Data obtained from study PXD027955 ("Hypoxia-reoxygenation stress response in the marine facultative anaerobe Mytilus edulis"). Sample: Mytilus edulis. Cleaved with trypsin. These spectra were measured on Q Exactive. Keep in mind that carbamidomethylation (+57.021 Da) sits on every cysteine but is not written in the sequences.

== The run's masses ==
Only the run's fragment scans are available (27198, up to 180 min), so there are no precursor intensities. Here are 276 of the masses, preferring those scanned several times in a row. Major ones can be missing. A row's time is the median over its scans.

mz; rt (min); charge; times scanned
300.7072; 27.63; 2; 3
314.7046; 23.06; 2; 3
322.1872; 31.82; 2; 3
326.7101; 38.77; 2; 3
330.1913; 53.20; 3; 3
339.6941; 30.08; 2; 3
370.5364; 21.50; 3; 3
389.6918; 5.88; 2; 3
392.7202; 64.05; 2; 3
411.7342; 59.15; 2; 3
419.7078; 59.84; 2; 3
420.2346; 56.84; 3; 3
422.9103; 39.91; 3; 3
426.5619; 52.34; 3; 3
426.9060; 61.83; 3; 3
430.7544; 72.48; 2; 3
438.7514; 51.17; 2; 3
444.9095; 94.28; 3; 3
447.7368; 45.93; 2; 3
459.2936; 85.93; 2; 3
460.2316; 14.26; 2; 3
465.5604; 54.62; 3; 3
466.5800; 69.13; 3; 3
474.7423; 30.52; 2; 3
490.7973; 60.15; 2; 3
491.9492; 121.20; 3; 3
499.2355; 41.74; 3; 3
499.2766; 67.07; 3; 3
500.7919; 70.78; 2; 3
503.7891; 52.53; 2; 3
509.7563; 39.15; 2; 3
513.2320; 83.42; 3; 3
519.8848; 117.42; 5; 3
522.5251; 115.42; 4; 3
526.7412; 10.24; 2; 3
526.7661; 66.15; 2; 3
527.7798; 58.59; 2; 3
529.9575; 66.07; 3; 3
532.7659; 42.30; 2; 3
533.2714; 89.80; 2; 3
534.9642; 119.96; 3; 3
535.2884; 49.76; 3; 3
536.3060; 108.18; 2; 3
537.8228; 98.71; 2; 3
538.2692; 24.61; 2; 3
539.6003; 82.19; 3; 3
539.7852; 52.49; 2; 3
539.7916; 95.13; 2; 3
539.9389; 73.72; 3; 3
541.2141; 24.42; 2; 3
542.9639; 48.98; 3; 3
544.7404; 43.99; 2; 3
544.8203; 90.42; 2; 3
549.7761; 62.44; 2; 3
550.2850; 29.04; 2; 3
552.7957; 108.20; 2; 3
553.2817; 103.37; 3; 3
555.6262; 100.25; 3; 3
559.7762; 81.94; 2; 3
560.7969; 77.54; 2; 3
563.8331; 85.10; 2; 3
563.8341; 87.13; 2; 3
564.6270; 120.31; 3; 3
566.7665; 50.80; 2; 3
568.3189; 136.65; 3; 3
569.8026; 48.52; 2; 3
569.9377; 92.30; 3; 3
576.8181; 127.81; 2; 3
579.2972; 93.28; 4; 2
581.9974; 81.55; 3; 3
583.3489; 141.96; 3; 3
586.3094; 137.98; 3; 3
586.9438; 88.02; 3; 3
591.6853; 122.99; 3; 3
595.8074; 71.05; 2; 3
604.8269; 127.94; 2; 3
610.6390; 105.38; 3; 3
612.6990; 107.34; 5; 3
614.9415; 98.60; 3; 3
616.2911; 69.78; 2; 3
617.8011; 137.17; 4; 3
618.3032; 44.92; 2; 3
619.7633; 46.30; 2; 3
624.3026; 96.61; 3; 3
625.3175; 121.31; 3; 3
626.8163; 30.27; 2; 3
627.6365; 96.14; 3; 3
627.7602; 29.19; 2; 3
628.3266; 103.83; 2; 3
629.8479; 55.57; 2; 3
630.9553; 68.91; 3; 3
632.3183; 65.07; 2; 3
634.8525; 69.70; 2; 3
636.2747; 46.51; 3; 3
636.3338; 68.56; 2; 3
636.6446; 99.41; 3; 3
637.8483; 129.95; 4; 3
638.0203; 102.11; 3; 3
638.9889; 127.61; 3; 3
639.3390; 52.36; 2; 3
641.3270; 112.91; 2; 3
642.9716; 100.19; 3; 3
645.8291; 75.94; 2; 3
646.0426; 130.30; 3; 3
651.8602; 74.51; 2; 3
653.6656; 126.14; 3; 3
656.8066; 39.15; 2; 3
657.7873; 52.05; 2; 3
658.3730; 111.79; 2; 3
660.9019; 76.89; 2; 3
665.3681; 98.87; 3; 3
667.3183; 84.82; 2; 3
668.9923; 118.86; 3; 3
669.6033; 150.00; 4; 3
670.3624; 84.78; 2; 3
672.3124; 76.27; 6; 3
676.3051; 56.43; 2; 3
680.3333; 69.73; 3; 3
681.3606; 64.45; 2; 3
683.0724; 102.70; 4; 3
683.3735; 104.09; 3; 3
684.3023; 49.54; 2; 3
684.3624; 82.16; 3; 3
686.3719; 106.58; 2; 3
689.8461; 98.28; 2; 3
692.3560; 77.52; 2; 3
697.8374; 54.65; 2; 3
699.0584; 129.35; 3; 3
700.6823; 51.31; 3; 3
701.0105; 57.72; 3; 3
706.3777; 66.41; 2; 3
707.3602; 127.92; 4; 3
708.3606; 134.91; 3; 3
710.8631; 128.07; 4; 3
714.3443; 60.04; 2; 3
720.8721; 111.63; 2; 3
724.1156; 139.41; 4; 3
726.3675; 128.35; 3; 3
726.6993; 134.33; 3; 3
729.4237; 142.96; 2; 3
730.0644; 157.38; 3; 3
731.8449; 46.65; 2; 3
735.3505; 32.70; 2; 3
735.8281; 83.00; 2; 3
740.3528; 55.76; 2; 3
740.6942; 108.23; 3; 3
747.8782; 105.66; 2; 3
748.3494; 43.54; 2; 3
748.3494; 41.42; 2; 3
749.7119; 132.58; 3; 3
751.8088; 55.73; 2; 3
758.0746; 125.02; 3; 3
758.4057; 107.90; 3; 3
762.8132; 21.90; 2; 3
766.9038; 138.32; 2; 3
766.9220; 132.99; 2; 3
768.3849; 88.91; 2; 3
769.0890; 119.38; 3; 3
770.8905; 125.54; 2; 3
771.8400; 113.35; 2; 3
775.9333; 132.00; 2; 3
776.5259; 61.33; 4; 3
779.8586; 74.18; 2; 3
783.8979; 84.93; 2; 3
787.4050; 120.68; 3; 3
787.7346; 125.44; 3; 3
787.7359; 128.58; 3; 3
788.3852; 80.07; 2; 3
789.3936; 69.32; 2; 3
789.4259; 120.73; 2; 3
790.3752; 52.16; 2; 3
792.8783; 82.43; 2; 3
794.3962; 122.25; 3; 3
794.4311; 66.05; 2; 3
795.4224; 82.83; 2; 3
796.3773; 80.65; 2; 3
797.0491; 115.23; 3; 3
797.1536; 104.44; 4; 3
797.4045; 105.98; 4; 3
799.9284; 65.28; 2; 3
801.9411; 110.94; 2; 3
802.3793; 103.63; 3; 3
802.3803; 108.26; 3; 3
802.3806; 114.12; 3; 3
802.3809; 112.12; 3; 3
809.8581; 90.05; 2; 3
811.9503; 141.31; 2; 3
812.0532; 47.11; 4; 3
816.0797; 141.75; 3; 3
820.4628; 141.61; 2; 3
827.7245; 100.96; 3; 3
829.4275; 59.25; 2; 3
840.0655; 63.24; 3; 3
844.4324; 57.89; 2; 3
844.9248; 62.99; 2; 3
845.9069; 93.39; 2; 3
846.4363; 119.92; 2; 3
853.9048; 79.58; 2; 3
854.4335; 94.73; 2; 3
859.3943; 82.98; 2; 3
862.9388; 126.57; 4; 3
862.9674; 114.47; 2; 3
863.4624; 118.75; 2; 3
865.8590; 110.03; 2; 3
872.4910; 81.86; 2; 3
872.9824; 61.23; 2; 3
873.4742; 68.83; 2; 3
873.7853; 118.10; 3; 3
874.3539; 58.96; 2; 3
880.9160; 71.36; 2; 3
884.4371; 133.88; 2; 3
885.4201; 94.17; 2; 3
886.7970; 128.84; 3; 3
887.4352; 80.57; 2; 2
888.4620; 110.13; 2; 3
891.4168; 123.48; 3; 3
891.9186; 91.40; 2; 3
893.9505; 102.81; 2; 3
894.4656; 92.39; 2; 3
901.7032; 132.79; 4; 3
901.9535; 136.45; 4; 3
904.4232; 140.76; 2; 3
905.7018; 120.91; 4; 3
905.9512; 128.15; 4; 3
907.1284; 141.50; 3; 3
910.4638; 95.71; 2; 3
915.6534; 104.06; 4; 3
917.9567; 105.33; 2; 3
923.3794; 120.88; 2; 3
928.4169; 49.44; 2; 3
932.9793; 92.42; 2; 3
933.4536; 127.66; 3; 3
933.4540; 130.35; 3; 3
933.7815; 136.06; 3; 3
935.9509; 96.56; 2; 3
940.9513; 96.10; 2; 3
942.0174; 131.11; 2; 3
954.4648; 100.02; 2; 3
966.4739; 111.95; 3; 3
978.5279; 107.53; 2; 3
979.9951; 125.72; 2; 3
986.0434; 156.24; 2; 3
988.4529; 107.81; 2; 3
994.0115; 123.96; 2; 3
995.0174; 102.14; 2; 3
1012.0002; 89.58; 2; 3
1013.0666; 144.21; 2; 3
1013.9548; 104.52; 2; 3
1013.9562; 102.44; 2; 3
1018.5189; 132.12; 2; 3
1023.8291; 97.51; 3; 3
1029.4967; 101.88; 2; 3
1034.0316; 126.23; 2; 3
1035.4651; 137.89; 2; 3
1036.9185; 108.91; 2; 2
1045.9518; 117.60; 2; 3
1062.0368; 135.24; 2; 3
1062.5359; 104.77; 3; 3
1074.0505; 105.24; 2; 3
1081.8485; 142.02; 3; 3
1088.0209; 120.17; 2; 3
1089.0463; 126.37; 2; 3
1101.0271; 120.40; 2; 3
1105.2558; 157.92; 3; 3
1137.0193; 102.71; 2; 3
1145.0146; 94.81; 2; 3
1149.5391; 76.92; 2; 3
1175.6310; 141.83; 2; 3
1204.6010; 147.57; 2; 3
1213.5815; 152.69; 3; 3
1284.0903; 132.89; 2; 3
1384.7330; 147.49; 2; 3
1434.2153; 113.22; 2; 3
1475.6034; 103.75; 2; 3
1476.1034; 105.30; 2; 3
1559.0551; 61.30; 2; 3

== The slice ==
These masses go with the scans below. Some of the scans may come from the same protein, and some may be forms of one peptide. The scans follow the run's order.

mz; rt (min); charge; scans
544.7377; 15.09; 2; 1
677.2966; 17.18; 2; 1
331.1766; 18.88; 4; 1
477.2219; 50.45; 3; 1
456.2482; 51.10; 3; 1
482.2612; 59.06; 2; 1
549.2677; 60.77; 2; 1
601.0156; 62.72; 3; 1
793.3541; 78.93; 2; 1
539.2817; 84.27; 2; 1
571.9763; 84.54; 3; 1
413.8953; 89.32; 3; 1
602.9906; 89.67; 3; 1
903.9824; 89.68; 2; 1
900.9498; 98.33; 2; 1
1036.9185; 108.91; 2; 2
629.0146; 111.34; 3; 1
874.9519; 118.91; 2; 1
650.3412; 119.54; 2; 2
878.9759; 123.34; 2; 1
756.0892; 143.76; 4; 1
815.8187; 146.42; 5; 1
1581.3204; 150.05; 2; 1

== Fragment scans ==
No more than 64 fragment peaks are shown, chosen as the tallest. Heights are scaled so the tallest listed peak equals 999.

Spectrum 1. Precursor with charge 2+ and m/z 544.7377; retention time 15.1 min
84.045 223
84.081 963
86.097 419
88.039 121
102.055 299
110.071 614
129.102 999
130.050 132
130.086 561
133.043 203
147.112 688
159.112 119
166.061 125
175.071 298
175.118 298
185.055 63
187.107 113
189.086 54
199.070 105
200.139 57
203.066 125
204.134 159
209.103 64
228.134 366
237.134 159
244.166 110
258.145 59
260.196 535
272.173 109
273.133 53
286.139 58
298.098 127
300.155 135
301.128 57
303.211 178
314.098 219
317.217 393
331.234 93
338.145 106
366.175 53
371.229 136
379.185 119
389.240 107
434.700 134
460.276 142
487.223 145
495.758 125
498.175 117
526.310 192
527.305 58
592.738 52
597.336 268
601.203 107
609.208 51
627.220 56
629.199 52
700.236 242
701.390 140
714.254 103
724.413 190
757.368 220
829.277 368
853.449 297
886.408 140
First choice: DSECHAELK (secure, 99%)
From: Uncharacterized protein (MEDL_405, A0A8S3PM81)
Identified fragments:
147.112	y1
260.196	y2
389.240	y3
460.276	y4
597.336	y5
757.368	y6
379.185	y6^2
886.408	y7
487.223	y8^2
203.066	b2
629.199	b5
700.236	b6
829.277	b7
129.102	y1-H2O
130.086	y1-NH3
371.229	y3-H2O
434.700	y7-H2O^2
185.055	b2-H2O
314.098	b3-H2O
88.039	a1
175.071	a2
601.203	a5
209.103	int. HA
298.098	int. CH
338.145	int. HAE
498.175	int. ECHA
84.045	immonium E-H2O
84.081	immonium K-NH3
86.097	immonium L/I
102.055	immonium E
110.071	immonium H
133.043	immonium C(cam)

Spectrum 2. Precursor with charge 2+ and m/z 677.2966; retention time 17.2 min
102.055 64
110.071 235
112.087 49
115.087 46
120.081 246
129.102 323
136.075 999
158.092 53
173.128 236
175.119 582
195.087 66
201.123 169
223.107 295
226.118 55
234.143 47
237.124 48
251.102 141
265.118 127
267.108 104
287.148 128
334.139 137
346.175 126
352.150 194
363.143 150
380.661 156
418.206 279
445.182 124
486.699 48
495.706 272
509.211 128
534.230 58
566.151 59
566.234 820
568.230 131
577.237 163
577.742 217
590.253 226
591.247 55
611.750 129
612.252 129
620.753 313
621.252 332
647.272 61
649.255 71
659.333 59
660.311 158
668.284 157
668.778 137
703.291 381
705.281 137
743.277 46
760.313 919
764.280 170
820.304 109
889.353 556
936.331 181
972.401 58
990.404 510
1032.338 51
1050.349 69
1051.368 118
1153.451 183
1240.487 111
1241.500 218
First choice: ISYTEGHGSSCR (secure, 99%)
From: Uncharacterized protein (MEDL_405, A0A8S3PM81)
Identified fragments:
175.119	y1
509.211	y4
566.234	y5
703.291	y6
352.150	y6^2
760.313	y7
380.661	y7^2
889.353	y8
445.182	y8^2
990.404	y9
495.706	y9^2
577.237	y10^2
620.753	y11^2
201.123	b2
158.092	y1-NH3
972.401	y9-H2O
486.699	y9-H2O^2
568.230	y10-H2O^2
611.750	y11-H2O^2
346.175	b3-H2O
173.128	a2
668.284	precursor-H2O^2
668.778	precursor-NH3^2
195.087	int. GH
223.107	int. SY-CO
237.124	int. YT-CO
251.102	int. SY
265.118	int. YT
102.055	immonium E
110.071	immonium H
112.087	immonium R-NH3
136.075	immonium Y
577.742	y10^2+i
612.252	y11-H2O^2+i
621.252	y11^2+i

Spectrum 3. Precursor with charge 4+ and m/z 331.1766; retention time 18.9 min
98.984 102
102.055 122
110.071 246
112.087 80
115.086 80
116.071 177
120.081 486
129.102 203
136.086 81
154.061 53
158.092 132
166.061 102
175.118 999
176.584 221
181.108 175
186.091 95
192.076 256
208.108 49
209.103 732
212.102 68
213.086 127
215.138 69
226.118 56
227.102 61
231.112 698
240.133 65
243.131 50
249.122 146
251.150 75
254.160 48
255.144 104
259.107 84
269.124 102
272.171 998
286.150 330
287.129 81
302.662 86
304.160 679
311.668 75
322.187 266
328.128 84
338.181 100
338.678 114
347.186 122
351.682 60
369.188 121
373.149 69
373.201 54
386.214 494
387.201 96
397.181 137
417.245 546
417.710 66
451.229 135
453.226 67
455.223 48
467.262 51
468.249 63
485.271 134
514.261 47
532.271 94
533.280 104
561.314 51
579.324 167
First choice: AHLEKNPDLER (secure, 99%)
From: 60S acidic ribosomal protein P0 (MEDL_26391, A0A8S3RZZ6)
Identified fragments:
175.118	y1
304.160	y2
417.245	y3
532.271	y4
209.103	b2
322.187	b3
451.229	b4
226.118	b4^2
579.324	b5
347.186	b6^2
453.226	b8^2
158.092	y1-NH3
286.150	y2-H2O
514.261	y4-H2O
561.314	b5-H2O
338.181	b6-H2O^2
387.201	b7-NH3^2
181.108	a2
212.102	int. NP
213.086	int. PD
251.150	int. HL
455.223	int. KNPD
485.271	int. LEKN
102.055	immonium E
110.071	immonium H
112.087	immonium R-NH3

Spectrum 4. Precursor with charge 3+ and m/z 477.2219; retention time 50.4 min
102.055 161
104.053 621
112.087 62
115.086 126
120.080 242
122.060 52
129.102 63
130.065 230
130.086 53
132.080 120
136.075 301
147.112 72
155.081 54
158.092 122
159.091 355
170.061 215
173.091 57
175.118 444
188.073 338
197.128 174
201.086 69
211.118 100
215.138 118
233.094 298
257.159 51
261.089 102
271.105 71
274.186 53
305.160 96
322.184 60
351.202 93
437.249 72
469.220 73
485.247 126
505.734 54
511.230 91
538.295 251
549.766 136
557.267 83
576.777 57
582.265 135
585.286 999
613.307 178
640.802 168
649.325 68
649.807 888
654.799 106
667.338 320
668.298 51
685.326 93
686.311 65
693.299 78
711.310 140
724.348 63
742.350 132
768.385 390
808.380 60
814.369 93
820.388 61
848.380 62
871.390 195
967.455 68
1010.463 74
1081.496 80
First choice: none found

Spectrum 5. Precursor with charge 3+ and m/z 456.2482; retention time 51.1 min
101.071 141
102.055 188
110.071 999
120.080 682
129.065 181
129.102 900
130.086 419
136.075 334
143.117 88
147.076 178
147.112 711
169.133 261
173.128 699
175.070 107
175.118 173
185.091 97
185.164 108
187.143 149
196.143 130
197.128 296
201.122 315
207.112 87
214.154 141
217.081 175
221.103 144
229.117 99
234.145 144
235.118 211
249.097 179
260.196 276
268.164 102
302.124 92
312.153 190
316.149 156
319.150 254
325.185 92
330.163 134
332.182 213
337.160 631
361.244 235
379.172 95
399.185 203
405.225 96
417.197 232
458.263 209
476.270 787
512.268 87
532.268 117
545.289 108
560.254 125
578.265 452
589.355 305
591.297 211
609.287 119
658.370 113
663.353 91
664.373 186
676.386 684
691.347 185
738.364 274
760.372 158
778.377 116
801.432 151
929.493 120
First choice: AQHPSGLSIDTIK (secure, 99%)
From: a variant or close relative of Uncharacterized protein (MEDL_405, A0A8S3PM81)
Identified fragments:
147.112	y1
260.196	y2
361.244	y3
476.270	y4
589.355	y5
676.386	y6
337.160	b3
578.265	b6
691.347	b7
778.377	b8
129.102	y1-H2O
130.086	y1-NH3
458.263	y4-H2O
658.370	y6-H2O
319.150	b3-H2O
560.254	b6-H2O
760.372	b8-H2O
663.353	a7
173.128	int. LS-CO
185.091	int. PS
201.122	int. LS
217.081	int. DT
229.117	int. ID
235.118	int. HP
312.153	int. IDT-H2O
316.149	int. SID
330.163	int. IDT
379.172	int. HPSG
417.197	int. SIDT
101.071	immonium Q
110.071	immonium H

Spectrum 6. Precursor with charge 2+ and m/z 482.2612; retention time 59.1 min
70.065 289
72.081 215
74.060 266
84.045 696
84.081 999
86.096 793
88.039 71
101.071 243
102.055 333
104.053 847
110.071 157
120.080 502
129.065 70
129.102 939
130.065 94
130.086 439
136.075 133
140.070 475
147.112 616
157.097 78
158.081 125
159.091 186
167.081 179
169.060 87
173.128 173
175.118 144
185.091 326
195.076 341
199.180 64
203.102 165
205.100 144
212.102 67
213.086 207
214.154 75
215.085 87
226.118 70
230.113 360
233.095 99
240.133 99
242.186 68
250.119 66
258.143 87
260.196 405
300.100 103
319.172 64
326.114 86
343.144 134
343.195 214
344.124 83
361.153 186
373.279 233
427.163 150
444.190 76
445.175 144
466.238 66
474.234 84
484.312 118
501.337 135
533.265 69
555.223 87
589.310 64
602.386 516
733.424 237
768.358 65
First choice: ETMTQILK (secure, 99%)
From: non-specific serine/threonine protein kinase (MEDL_26216, A0A8S3RZG8)
Identified fragments:
147.112	y1
260.196	y2
373.279	y3
501.337	y4
602.386	y5
733.424	y6
129.102	y1-H2O
130.086	y1-NH3
242.186	y2-H2O
484.312	y4-NH3
213.086	b2-H2O
344.124	b3-H2O
445.175	b4-H2O
102.055	a1
203.102	a2
343.144	int. MTQ-H2O
343.195	int. TQI
361.153	int. MTQ
474.234	int. MTQI
74.060	immonium T
84.045	immonium E-H2O
84.081	immonium K-NH3
86.096	immonium L/I
101.071	immonium Q
104.053	immonium M

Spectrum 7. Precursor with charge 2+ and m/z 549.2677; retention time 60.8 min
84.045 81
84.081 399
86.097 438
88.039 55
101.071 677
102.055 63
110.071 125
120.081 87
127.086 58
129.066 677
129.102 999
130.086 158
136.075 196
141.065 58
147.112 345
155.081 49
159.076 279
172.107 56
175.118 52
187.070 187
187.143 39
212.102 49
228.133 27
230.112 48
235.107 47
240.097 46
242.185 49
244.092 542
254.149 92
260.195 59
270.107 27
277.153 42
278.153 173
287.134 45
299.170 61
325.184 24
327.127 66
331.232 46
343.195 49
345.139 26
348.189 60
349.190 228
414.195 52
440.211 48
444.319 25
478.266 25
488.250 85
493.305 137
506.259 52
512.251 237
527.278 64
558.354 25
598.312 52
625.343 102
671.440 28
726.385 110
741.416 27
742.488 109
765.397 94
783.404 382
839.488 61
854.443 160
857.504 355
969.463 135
First choice: GADAGTLYAMK (secure, 99%)
From: non-specific serine/threonine protein kinase (MEDL_26216, A0A8S3RZG8)
Identified fragments:
147.112	y1
278.153	y2
349.190	y3
512.251	y4
625.343	y5
726.385	y6
783.404	y7
854.443	y8
969.463	y9
129.066	b2
244.092	b3
129.102	y1-H2O
130.086	y1-NH3
765.397	y7-H2O
101.071	a2
141.065	int. GT-H2O
159.076	int. GT
187.070	int. AD
212.102	int. AGT-H2O
230.112	int. AGT
235.107	int. YA
277.153	int. LY
343.195	int. AGTL
345.139	int. DAGT
348.189	int. LYA
84.081	immonium K-NH3
86.097	immonium L/I
88.039	immonium D
136.075	immonium Y
Another precursor seems to contribute: LKDALNLAIK, 2+, precursor 549.85. Ions: b2 242.185, y2 260.195, y3 331.232, y4 444.319, y6 671.440, y8 857.504

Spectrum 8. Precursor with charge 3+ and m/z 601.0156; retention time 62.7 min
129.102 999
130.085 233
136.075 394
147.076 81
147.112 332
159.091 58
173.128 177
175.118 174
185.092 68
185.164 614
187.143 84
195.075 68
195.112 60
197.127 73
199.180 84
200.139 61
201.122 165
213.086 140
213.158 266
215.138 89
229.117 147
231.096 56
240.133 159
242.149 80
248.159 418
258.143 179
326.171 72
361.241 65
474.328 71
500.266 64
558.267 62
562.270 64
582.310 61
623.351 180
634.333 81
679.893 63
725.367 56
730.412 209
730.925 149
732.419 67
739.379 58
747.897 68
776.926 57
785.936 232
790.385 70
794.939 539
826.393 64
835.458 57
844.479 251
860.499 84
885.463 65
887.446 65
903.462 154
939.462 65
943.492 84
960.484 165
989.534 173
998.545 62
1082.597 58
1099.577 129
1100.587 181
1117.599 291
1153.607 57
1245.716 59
First choice: IVETLKQEKEELLTK (secure, 99%)
From: GOLGA2 (MEDL_26726, A0A8S3RVI3)
Identified fragments:
147.112	y1
248.159	y2
361.241	y3
474.328	y4
732.419	y6
860.499	y7
989.534	y8
1117.599	y9
1245.716	y10
623.351	y10^2
679.893	y11^2
730.412	y12^2
794.939	y13^2
844.479	y14^2
213.158	b2
129.102	y1-H2O
130.085	y1-NH3
1099.577	y9-H2O
1100.587	y9-NH3
785.936	y13-H2O^2
835.458	y14-H2O^2
185.164	a2
187.143	int. TL-CO
197.127	int. TL-H2O
201.122	int. VE-CO
213.086	int. ET-H2O
215.138	int. TL
229.117	int. VE
231.096	int. ET
240.133	int. EK-H2O
258.143	int. EK
500.266	int. KEEL

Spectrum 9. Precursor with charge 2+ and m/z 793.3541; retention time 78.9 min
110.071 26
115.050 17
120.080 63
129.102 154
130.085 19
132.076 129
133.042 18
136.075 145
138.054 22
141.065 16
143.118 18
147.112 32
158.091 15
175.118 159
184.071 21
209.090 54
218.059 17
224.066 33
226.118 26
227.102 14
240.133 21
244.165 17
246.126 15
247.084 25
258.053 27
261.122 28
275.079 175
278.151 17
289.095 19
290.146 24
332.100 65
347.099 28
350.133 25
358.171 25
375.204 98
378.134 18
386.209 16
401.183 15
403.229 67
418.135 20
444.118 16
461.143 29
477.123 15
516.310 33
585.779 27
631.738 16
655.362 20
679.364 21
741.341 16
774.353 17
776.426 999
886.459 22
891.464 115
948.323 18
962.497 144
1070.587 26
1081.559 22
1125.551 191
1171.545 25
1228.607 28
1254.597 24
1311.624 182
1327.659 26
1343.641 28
First choice: NCGEYADPYIIDR (secure, 99%)
From: LHFPL (MEDL_50465, A0A8S3U7G5)
Identified fragments:
175.118	y1
290.146	y2
403.229	y3
516.310	y4
679.364	y5
776.426	y6
891.464	y7
962.497	y8
1125.551	y9
1254.597	y10
1311.624	y11
275.079	b2
332.100	b3
461.143	b4
158.091	y1-NH3
258.053	b2-NH3
444.118	b4-NH3
247.084	a2
218.059	int. CG
261.122	int. PY
347.099	int. CGE
350.133	int. GEY
133.042	immonium C(cam)
136.075	immonium Y

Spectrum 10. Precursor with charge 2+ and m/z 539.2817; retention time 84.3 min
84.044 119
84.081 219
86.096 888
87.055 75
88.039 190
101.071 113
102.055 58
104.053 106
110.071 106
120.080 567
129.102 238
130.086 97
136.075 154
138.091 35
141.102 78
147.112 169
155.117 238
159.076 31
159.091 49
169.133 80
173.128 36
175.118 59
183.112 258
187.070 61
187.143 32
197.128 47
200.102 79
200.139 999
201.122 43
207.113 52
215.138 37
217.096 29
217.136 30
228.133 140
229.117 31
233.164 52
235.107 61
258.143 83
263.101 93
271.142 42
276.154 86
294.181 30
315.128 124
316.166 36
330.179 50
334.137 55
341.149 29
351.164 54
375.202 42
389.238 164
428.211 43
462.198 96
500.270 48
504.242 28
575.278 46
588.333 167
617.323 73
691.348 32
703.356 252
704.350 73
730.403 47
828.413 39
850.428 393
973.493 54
First choice: NLFDAQLEK (secure, 99%)
From: Uncharacterized protein (MEDL_405, A0A8S3PM81)
Identified fragments:
147.112	y1
276.154	y2
389.238	y3
588.333	y5
703.356	y6
850.428	y7
228.133	b2
375.202	b3
129.102	y1-H2O
130.086	y1-NH3
258.143	y2-H2O
500.270	y4-NH3
87.055	a1
200.139	a2
159.076	int. DA-CO
187.070	int. DA
200.102	int. AQ
235.107	int. FD-CO
263.101	int. FD
315.128	int. DAQ
334.137	int. FDA
428.211	int. DAQL
462.198	int. FDAQ
84.044	immonium E-H2O
84.081	immonium K-NH3
86.096	immonium L/I
88.039	immonium D
101.071	immonium Q
102.055	immonium E
120.080	immonium F

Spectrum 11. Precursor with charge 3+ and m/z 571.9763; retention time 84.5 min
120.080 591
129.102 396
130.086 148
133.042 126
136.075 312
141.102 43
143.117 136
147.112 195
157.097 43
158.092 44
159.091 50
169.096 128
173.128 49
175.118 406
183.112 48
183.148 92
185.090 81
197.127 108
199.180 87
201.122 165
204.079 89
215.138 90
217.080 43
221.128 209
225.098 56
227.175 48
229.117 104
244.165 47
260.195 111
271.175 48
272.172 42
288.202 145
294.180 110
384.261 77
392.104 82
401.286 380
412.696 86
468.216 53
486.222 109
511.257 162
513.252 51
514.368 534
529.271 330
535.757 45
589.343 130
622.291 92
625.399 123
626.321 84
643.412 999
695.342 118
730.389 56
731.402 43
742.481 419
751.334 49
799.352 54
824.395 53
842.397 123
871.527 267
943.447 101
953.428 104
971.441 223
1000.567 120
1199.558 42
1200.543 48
First choice: EKRDPSEEVEILLR as its M+1 isotope (secure, 99%)
From: non-specific serine/threonine protein kinase (MEDL_26216, A0A8S3RZG8)
Identified fragments:
175.118	y1
288.202	y2
401.286	y3
514.368	y4
643.412	y5
742.481	y6
871.527	y7
1000.567	y8
529.271	b4
626.321	b5
842.397	b7
971.441	b8
486.222	b8^2
535.757	b9^2
1199.558	b10
158.092	y1-NH3
271.175	y2-NH3
384.261	y3-NH3
625.399	y5-H2O
511.257	b4-H2O
695.342	b6-H2O
824.395	b7-H2O
412.696	b7-H2O^2
953.428	b8-H2O
943.447	a8
157.097	int. PS-CO
185.090	int. PS
199.180	int. IL-CO
201.122	int. EV-CO
217.080	int. SE
227.175	int. IL
229.117	int. EV

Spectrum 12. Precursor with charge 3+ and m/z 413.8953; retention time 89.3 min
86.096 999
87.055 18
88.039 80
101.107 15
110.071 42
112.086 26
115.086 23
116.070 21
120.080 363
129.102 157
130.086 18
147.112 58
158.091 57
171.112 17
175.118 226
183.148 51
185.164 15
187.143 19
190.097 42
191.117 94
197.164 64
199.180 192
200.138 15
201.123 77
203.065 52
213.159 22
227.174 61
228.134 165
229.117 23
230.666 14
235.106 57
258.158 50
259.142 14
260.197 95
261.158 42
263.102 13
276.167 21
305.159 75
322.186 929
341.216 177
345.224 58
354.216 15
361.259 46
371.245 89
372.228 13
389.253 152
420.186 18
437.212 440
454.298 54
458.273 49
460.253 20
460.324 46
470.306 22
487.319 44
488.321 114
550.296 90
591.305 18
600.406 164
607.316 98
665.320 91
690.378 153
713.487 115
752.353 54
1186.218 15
First choice: KFLVSDIDFR (secure, 99%)
From: Uncharacterized protein (MEDL_405, A0A8S3PM81)
Identified fragments:
175.118	y1
322.186	y2
437.212	y3
550.296	y4
665.320	y5
752.353	y6
276.167	b2
389.253	b3
488.321	b4
690.378	b6
158.091	y1-NH3
305.159	y2-NH3
420.186	y3-NH3
258.158	b2-H2O
259.142	b2-NH3
371.245	b3-H2O
372.228	b3-NH3
470.306	b4-H2O
101.107	a1
361.259	a3
460.324	a4
185.164	int. LV-CO
201.123	int. DI-CO
203.065	int. SD
213.159	int. LV
229.117	int. DI
235.106	int. DF-CO
261.158	int. FL
263.102	int. DF
86.096	immonium L/I
88.039	immonium D
112.086	immonium R-NH3
120.080	immonium F

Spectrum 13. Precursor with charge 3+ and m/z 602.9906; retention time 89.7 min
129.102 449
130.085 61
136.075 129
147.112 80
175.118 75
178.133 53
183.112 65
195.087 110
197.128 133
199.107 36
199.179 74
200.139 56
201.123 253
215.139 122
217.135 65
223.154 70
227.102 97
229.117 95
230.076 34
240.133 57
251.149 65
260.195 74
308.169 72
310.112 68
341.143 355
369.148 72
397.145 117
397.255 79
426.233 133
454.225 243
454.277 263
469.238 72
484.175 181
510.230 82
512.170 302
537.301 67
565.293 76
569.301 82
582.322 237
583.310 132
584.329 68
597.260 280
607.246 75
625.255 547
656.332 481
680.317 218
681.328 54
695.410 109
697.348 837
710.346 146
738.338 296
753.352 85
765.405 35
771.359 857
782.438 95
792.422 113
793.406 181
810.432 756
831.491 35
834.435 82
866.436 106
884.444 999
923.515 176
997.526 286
First choice: DLKPENILLDSDGHIK (secure, 99%)
From: non-specific serine/threonine protein kinase (MEDL_26216, A0A8S3RZG8)
Identified fragments:
147.112	y1
260.195	y2
397.255	y3
454.277	y4
569.301	y5
656.332	y6
771.359	y7
884.444	y8
997.526	y9
229.117	b2
583.310	b5
697.348	b6
810.432	b7
923.515	b8
129.102	y1-H2O
130.085	y1-NH3
753.352	y7-H2O
866.436	y8-H2O
565.293	b5-H2O
680.317	b6-NH3
792.422	b7-H2O
793.406	b7-NH3
201.123	a2
782.438	a7
195.087	int. GH
199.107	int. PE-CO
223.154	int. HI-CO
227.102	int. PE
251.149	int. HI
308.169	int. GHI
310.112	int. DGH
341.143	int. PEN
397.145	int. SDGH
454.225	int. PENI
469.238	int. KPEN

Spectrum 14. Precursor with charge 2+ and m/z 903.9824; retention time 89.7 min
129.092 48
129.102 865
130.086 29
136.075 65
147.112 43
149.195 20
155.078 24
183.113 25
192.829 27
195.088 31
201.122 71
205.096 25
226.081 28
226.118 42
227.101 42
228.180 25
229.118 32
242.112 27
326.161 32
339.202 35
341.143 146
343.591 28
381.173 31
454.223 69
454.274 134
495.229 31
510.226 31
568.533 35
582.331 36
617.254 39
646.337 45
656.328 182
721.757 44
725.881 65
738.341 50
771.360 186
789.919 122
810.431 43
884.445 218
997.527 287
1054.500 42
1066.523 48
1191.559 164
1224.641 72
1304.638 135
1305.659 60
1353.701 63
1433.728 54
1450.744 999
The same neutral mass as scan 13, in a different charge state and at about the same time. Shared peaks include scan 13's b2, b7, y1, y6, y7, y8 and y9.
First choice: DLKPENILLDSDGHIK (secure, 99%)
From: non-specific serine/threonine protein kinase (MEDL_26216, A0A8S3RZG8)
Identified fragments:
147.112	y1
656.328	y6
771.360	y7
884.445	y8
997.527	y9
1224.641	y11
1450.744	y13
725.881	y13^2
789.919	y14^2
229.118	b2
810.431	b7
1353.701	b12
129.102	y1-H2O
130.086	y1-NH3
1433.728	y13-NH3
339.202	b3-H2O
201.122	a2
195.088	int. GH
227.101	int. PE
341.143	int. PEN

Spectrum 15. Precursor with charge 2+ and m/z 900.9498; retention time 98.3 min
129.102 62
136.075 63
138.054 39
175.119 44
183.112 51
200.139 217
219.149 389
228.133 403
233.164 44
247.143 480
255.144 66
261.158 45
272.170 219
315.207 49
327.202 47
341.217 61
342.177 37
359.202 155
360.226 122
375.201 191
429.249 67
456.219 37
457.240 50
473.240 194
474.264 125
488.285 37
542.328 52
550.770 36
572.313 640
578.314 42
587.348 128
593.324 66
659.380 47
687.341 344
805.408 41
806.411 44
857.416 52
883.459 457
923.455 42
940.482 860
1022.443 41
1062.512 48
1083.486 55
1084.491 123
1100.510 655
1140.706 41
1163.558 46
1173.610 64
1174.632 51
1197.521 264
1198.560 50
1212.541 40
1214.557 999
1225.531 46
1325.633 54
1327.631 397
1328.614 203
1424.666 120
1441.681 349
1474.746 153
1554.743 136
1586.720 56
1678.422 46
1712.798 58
First choice: VFLNLNCGPVDVNSPR (secure, 99%)
From: a variant or close relative of Uncharacterized protein (MEDL_405, A0A8S3PM81)
Identified fragments:
175.119	y1
272.170	y2
359.202	y3
473.240	y4
572.313	y5
687.341	y6
883.459	y8
940.482	y9
1100.510	y10
1214.557	y11
1327.631	y12
1441.681	y13
1554.743	y14
247.143	b2
360.226	b3
474.264	b4
587.348	b5
255.144	y2-NH3
342.177	y3-NH3
456.219	y4-NH3
923.455	y9-NH3
1083.486	y10-NH3
1197.521	y11-NH3
1424.666	y13-NH3
457.240	b4-NH3
219.149	a2
200.139	int. LN-CO
228.133	int. LN
233.164	int. FL-CO
261.158	int. FL
341.217	int. LNL
375.201	int. FLN
488.285	int. FLNL

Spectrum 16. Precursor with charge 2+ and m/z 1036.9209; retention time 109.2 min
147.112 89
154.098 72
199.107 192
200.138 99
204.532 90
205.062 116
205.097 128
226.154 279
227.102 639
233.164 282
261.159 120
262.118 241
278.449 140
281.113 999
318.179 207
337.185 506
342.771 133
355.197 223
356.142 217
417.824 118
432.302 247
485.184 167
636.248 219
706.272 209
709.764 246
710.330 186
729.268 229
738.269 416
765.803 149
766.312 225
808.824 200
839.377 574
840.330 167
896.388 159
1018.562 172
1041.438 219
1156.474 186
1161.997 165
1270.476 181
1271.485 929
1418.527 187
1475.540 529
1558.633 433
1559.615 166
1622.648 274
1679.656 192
First choice: KPEPEEESDDDM(ox)GFGLFD (secure, 99%)
From: 60S acidic ribosomal protein P0 (MEDL_26391, A0A8S3RZZ6)
Identified fragments:
281.113	y2
226.154	b2
355.197	b3
710.330	b6
839.377	b7
1041.438	b9
1156.474	b10
1271.485	b11
636.248	b11^2
1418.527	b12
709.764	b12^2
1475.540	b13
738.269	b13^2
1679.656	b15
840.330	b15^2
337.185	b3-H2O
729.268	b13-H2O^2
199.107	int. PE-CO
205.062	int. M(ox)G
205.097	int. GF
227.102	int. PE
233.164	int. LF-CO
261.159	int. LF
262.118	int. GFG
318.179	int. FGL
356.142	int. EPE
485.184	int. EPEE

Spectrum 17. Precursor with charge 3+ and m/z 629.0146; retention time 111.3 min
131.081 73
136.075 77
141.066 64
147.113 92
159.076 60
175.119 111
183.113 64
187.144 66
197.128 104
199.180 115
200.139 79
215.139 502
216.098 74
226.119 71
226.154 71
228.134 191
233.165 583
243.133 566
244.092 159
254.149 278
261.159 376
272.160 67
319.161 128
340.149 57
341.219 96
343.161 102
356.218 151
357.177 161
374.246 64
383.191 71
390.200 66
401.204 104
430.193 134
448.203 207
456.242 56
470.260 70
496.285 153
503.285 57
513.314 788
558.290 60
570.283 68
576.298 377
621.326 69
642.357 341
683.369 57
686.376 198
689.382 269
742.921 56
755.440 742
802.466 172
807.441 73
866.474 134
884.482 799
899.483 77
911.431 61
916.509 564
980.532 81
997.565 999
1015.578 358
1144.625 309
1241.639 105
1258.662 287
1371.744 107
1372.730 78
First choice: GTIEILNEVNLIKEGDK (secure, 99%)
From: 60S acidic ribosomal protein P0 (MEDL_26391, A0A8S3RZZ6)
Identified fragments:
147.113	y1
319.161	y3
448.203	y4
576.298	y5
689.382	y6
802.466	y7
916.509	y8
1015.578	y9
1144.625	y10
1258.662	y11
1371.744	y12
686.376	y12^2
742.921	y13^2
807.441	y14^2
159.076	b2
272.160	b3
401.204	b4
430.193	y4-H2O
558.290	y5-H2O
899.483	y8-NH3
997.565	y9-H2O
1241.639	y11-NH3
621.326	y11-NH3^2
141.066	b2-H2O
254.149	b3-H2O
383.191	b4-H2O
131.081	a2
187.144	int. TI-CO
197.128	int. TI-H2O
200.139	int. LN-CO
215.139	int. TI
216.098	int. NE-CO
228.134	int. LN
243.133	int. IE
244.092	int. NE
341.219	int. ILN
343.161	int. NEV
356.218	int. IEI
357.177	int. LNE
456.242	int. LNEV
470.260	int. EILN

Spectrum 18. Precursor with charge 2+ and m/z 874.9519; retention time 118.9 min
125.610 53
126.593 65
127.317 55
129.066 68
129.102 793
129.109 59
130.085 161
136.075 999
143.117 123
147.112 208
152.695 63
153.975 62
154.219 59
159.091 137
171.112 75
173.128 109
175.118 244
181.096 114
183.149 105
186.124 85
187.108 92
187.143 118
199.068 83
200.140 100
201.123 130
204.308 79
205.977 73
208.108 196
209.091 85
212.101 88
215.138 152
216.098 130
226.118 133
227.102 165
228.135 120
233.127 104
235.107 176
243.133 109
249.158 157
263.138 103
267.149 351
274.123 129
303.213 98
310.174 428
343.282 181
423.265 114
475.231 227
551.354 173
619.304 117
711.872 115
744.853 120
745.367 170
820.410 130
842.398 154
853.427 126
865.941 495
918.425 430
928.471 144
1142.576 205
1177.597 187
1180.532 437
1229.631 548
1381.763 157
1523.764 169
First choice: QPFFSTIDFDKLYK (secure, 99%)
From: non-specific serine/threonine protein kinase (MEDL_26216, A0A8S3RZG8)
Identified fragments:
147.112	y1
310.174	y2
423.265	y3
551.354	y4
928.471	y7
1229.631	y10
1523.764	y12
226.118	b2
129.102	y1-H2O
130.085	y1-NH3
208.108	b2-H2O
209.091	b2-NH3
918.425	b8-H2O
1180.532	b10-H2O
865.941	precursor-H2O^2
187.143	int. TI-CO
215.138	int. TI
235.107	int. FS
136.075	immonium Y

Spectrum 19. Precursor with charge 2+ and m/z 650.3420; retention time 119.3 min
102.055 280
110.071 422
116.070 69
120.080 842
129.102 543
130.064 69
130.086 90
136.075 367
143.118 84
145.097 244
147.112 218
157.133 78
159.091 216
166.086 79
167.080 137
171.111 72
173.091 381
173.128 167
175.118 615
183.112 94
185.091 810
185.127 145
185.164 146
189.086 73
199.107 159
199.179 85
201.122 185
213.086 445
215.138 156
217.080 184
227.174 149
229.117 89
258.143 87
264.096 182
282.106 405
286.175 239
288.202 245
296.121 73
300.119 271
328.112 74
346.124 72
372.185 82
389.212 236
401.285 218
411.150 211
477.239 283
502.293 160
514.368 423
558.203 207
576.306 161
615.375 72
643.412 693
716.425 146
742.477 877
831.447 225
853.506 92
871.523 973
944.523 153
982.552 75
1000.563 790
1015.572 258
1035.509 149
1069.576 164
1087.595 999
First choice: DPSEEVEILLR (secure, 99%)
From: non-specific serine/threonine protein kinase (MEDL_26216, A0A8S3RZG8)
Identified fragments:
175.118	y1
288.202	y2
401.285	y3
514.368	y4
643.412	y5
742.477	y6
871.523	y7
1000.563	y8
1087.595	y9
213.086	b2
300.119	b3
558.203	b5
853.506	y7-H2O
982.552	y8-H2O
1069.576	y9-H2O
282.106	b3-H2O
411.150	b4-H2O
185.091	a2
189.086	int. SE-CO
199.179	int. IL-CO
201.122	int. EV-CO
217.080	int. SE
227.174	int. IL
229.117	int. EV
328.112	int. SEE-H2O
346.124	int. SEE
102.055	immonium E
Another precursor seems to contribute: TAIAIDTIINQK, 2+, precursor 650.88. Ions: y1 147.112, b2 173.091, b3 286.175, y3 389.212, y4 502.293, y6 716.425, y9 1015.572

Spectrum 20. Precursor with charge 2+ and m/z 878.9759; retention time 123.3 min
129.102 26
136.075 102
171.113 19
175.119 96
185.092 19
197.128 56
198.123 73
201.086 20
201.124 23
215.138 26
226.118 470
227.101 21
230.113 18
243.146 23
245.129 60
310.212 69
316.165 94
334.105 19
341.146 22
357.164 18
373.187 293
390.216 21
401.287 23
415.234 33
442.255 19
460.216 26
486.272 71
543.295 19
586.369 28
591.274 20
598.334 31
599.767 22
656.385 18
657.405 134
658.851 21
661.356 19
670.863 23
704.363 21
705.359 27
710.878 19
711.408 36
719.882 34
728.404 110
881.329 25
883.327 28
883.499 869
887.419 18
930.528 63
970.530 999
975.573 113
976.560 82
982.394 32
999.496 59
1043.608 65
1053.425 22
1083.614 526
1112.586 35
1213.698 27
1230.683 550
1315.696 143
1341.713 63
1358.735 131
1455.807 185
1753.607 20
First choice: LGMPQFLSPEAQGLLR (secure, 99%)
From: non-specific serine/threonine protein kinase (MEDL_26216, A0A8S3RZG8)
Identified fragments:
175.119	y1
401.287	y3
586.369	y5
657.405	y6
883.499	y8
442.255	y8^2
970.530	y9
1083.614	y10
1230.683	y11
1358.735	y12
1455.807	y13
728.404	y13^2
171.113	b2
1341.713	y12-NH3
670.863	y12-H2O^2
719.882	y13-NH3^2
185.092	int. SP
198.123	int. PQ-CO
201.086	int. EA
201.124	int. LS
226.118	int. PQ
227.101	int. PE
373.187	int. PQF
486.272	int. PQFL

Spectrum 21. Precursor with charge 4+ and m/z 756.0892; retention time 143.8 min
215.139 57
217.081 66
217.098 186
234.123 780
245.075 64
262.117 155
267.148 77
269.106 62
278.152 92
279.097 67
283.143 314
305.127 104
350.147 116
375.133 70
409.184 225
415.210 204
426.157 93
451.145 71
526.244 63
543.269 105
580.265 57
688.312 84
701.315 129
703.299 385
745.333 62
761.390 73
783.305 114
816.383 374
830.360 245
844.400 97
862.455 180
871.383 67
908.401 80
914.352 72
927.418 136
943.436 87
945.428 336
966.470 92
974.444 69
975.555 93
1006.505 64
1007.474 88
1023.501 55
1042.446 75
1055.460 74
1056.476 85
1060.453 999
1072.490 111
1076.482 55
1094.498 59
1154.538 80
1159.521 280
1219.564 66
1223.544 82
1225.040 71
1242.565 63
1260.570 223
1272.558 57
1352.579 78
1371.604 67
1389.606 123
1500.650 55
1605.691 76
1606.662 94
First choice: NFFYDGDTLKDVSEETVDELCQHMK as its M+1 isotope (secure, 99%)
From: Uncharacterized protein (MEDL_22790, A0A8S3RHA1)
Identified fragments:
278.152	y2
415.210	y3
543.269	y4
703.299	y5
816.383	y6
945.428	y7
1060.453	y8
1159.521	y9
580.265	y9^2
1260.570	y10
1389.606	y11
1605.691	y13
974.444	y16^2
1225.040	y21^2
871.383	y22^3
262.117	b2
409.184	b3
526.244	y4-NH3
927.418	y7-H2O
1042.446	y8-H2O
1242.565	y10-H2O
1371.604	y11-H2O
1500.650	y12-H2O
1072.490	y18-H2O^2
234.123	a2
215.139	int. TL
217.081	int. DT
245.075	int. DE
269.106	int. HM
279.097	int. YD
426.157	int. CQH
451.145	int. YDGD

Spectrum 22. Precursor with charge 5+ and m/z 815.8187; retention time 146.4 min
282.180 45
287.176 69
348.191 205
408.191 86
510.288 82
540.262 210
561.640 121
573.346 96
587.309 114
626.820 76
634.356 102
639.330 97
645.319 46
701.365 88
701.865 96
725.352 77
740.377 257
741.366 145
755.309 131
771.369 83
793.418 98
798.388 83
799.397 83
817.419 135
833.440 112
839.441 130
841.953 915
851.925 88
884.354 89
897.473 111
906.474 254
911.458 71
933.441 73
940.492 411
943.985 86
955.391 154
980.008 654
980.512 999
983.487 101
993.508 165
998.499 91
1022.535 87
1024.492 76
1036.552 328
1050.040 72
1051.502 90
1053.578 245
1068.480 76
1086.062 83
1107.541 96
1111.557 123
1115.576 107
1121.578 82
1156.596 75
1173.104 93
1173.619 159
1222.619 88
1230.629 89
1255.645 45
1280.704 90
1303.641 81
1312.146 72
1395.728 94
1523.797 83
First choice: ISPFYYGLGIQNVYDN(deam)GTIFEPAILDIKDEDLRER (probable, 85%)
From: 60S acidic ribosomal protein P0 (MEDL_26391, A0A8S3RZZ6)
Identified fragments:
573.346	y4
287.176	y4^2
817.419	y6
1173.619	y9
587.309	y9^2
701.365	y11^2
793.418	y13^2
841.953	y14^2
561.640	y14^3
906.474	y15^2
980.008	y16^2
1036.552	y17^2
1115.576	y19^2
1173.104	y20^2
1230.629	y21^2
1312.146	y22^2
1156.596	y30^3
771.369	b6
998.499	b9
799.397	y6-H2O
833.440	y14-NH3^2
897.473	y15-H2O^2
1303.641	y22-NH3^2
1222.619	b11-NH3
282.180	int. PAI
408.191	int. PFY
510.288	int. PAILD
701.865	y11^2+i
980.512	y16^2+i

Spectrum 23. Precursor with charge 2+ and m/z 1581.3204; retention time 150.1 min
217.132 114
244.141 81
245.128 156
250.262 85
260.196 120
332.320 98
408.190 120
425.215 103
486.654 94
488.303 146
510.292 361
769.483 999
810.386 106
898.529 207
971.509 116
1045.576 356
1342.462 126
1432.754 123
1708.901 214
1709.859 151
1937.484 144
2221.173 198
First choice: ISPFYYGLGIQNVYDNGTIFEPAILDIK as its M+1 isotope (outside chance, 30%); else ISPFYYGLGIQNVYDN(deam)GTIFEPAILDIK (outside chance, 25%)
From: 60S acidic ribosomal protein P0 (MEDL_26391, A0A8S3RZZ6), if the peptide is right
Identified fragments, assuming the first:
260.196	y2
488.303	y4
769.483	y7
898.529	y8
1045.576	y9
1708.901	y15
810.386	b7-H2O
217.132	int. PF-CO
245.128	int. PF
408.190	int. PFY
510.292	int. PAILD

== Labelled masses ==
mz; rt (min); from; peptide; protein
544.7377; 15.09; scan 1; DSECHAELK; Uncharacterized protein (A0A8S3PM81)
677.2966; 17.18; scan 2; ISYTEGHGSSCR; Uncharacterized protein (A0A8S3PM81)
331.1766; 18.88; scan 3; AHLEKNPDLER; 60S acidic ribosomal protein P0 (A0A8S3RZZ6)
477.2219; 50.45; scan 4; unlabelled; -
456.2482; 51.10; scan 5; AQHPSGLSIDTIK; a variant or close relative of Uncharacterized protein (A0A8S3PM81)
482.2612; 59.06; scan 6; ETMTQILK; non-specific serine/threonine protein kinase (A0A8S3RZG8)
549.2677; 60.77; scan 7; GADAGTLYAMK; non-specific serine/threonine protein kinase (A0A8S3RZG8)
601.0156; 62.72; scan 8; IVETLKQEKEELLTK; GOLGA2 (A0A8S3RVI3)
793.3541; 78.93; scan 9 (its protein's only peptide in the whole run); NCGEYADPYIIDR; LHFPL (A0A8S3U7G5) (rests on one peptide)
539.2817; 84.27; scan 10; NLFDAQLEK; Uncharacterized protein (A0A8S3PM81)
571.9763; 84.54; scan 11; EKRDPSEEVEILLR as its M+1 isotope; non-specific serine/threonine protein kinase (A0A8S3RZG8)
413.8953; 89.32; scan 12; KFLVSDIDFR; Uncharacterized protein (A0A8S3PM81)
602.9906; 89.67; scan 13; DLKPENILLDSDGHIK; non-specific serine/threonine protein kinase (A0A8S3RZG8)
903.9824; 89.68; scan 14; DLKPENILLDSDGHIK; non-specific serine/threonine protein kinase (A0A8S3RZG8)
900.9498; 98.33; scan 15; VFLNLNCGPVDVNSPR; a variant or close relative of Uncharacterized protein (A0A8S3PM81)
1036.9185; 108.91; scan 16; KPEPEEESDDDM(ox)GFGLFD; 60S acidic ribosomal protein P0 (A0A8S3RZZ6)
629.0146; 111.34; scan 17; GTIEILNEVNLIKEGDK; 60S acidic ribosomal protein P0 (A0A8S3RZZ6)
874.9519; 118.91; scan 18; QPFFSTIDFDKLYK; non-specific serine/threonine protein kinase (A0A8S3RZG8)
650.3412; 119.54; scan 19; DPSEEVEILLR; non-specific serine/threonine protein kinase (A0A8S3RZG8)
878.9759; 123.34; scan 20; LGMPQFLSPEAQGLLR; non-specific serine/threonine protein kinase (A0A8S3RZG8)
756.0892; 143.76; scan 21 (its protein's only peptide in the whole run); NFFYDGDTLKDVSEETVDELCQHMK as its M+1 isotope; Uncharacterized protein (A0A8S3RHA1) (rests on one peptide)
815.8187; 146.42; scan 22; ISPFYYGLGIQNVYDN(deam)GTIFEPAILDIKDEDLRER; 60S acidic ribosomal protein P0 (A0A8S3RZZ6)
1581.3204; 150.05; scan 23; ISPFYYGLGIQNVYDNGTIFEPAILDIK as its M+1 isotope (only a guess); 60S acidic ribosomal protein P0 (A0A8S3RZZ6), if the peptide is right

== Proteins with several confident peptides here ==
- Scans 1, 2, 5, 10, 12 and 15: 6 peptides of Uncharacterized protein (MEDL_405, A0A8S3PM81) or of its close relatives.
- Scans 3, 16, 17 and 22: 4 peptides of 60S acidic ribosomal protein P0 (MEDL_26391, A0A8S3RZZ6). These scans cover residues 67-77, 150-166, 180-214 and 298-315 of its 315 residues. Scan 23 may belong here too.
- Scans 6, 7, 11, 13, 14, 18, 19 and 20: 7 peptides of non-specific serine/threonine protein kinase (MEDL_26216, A0A8S3RZG8). These scans cover residues 81-91, 184-199, 266-273, 276-291, 315-328 and 424-437 of its 656 residues.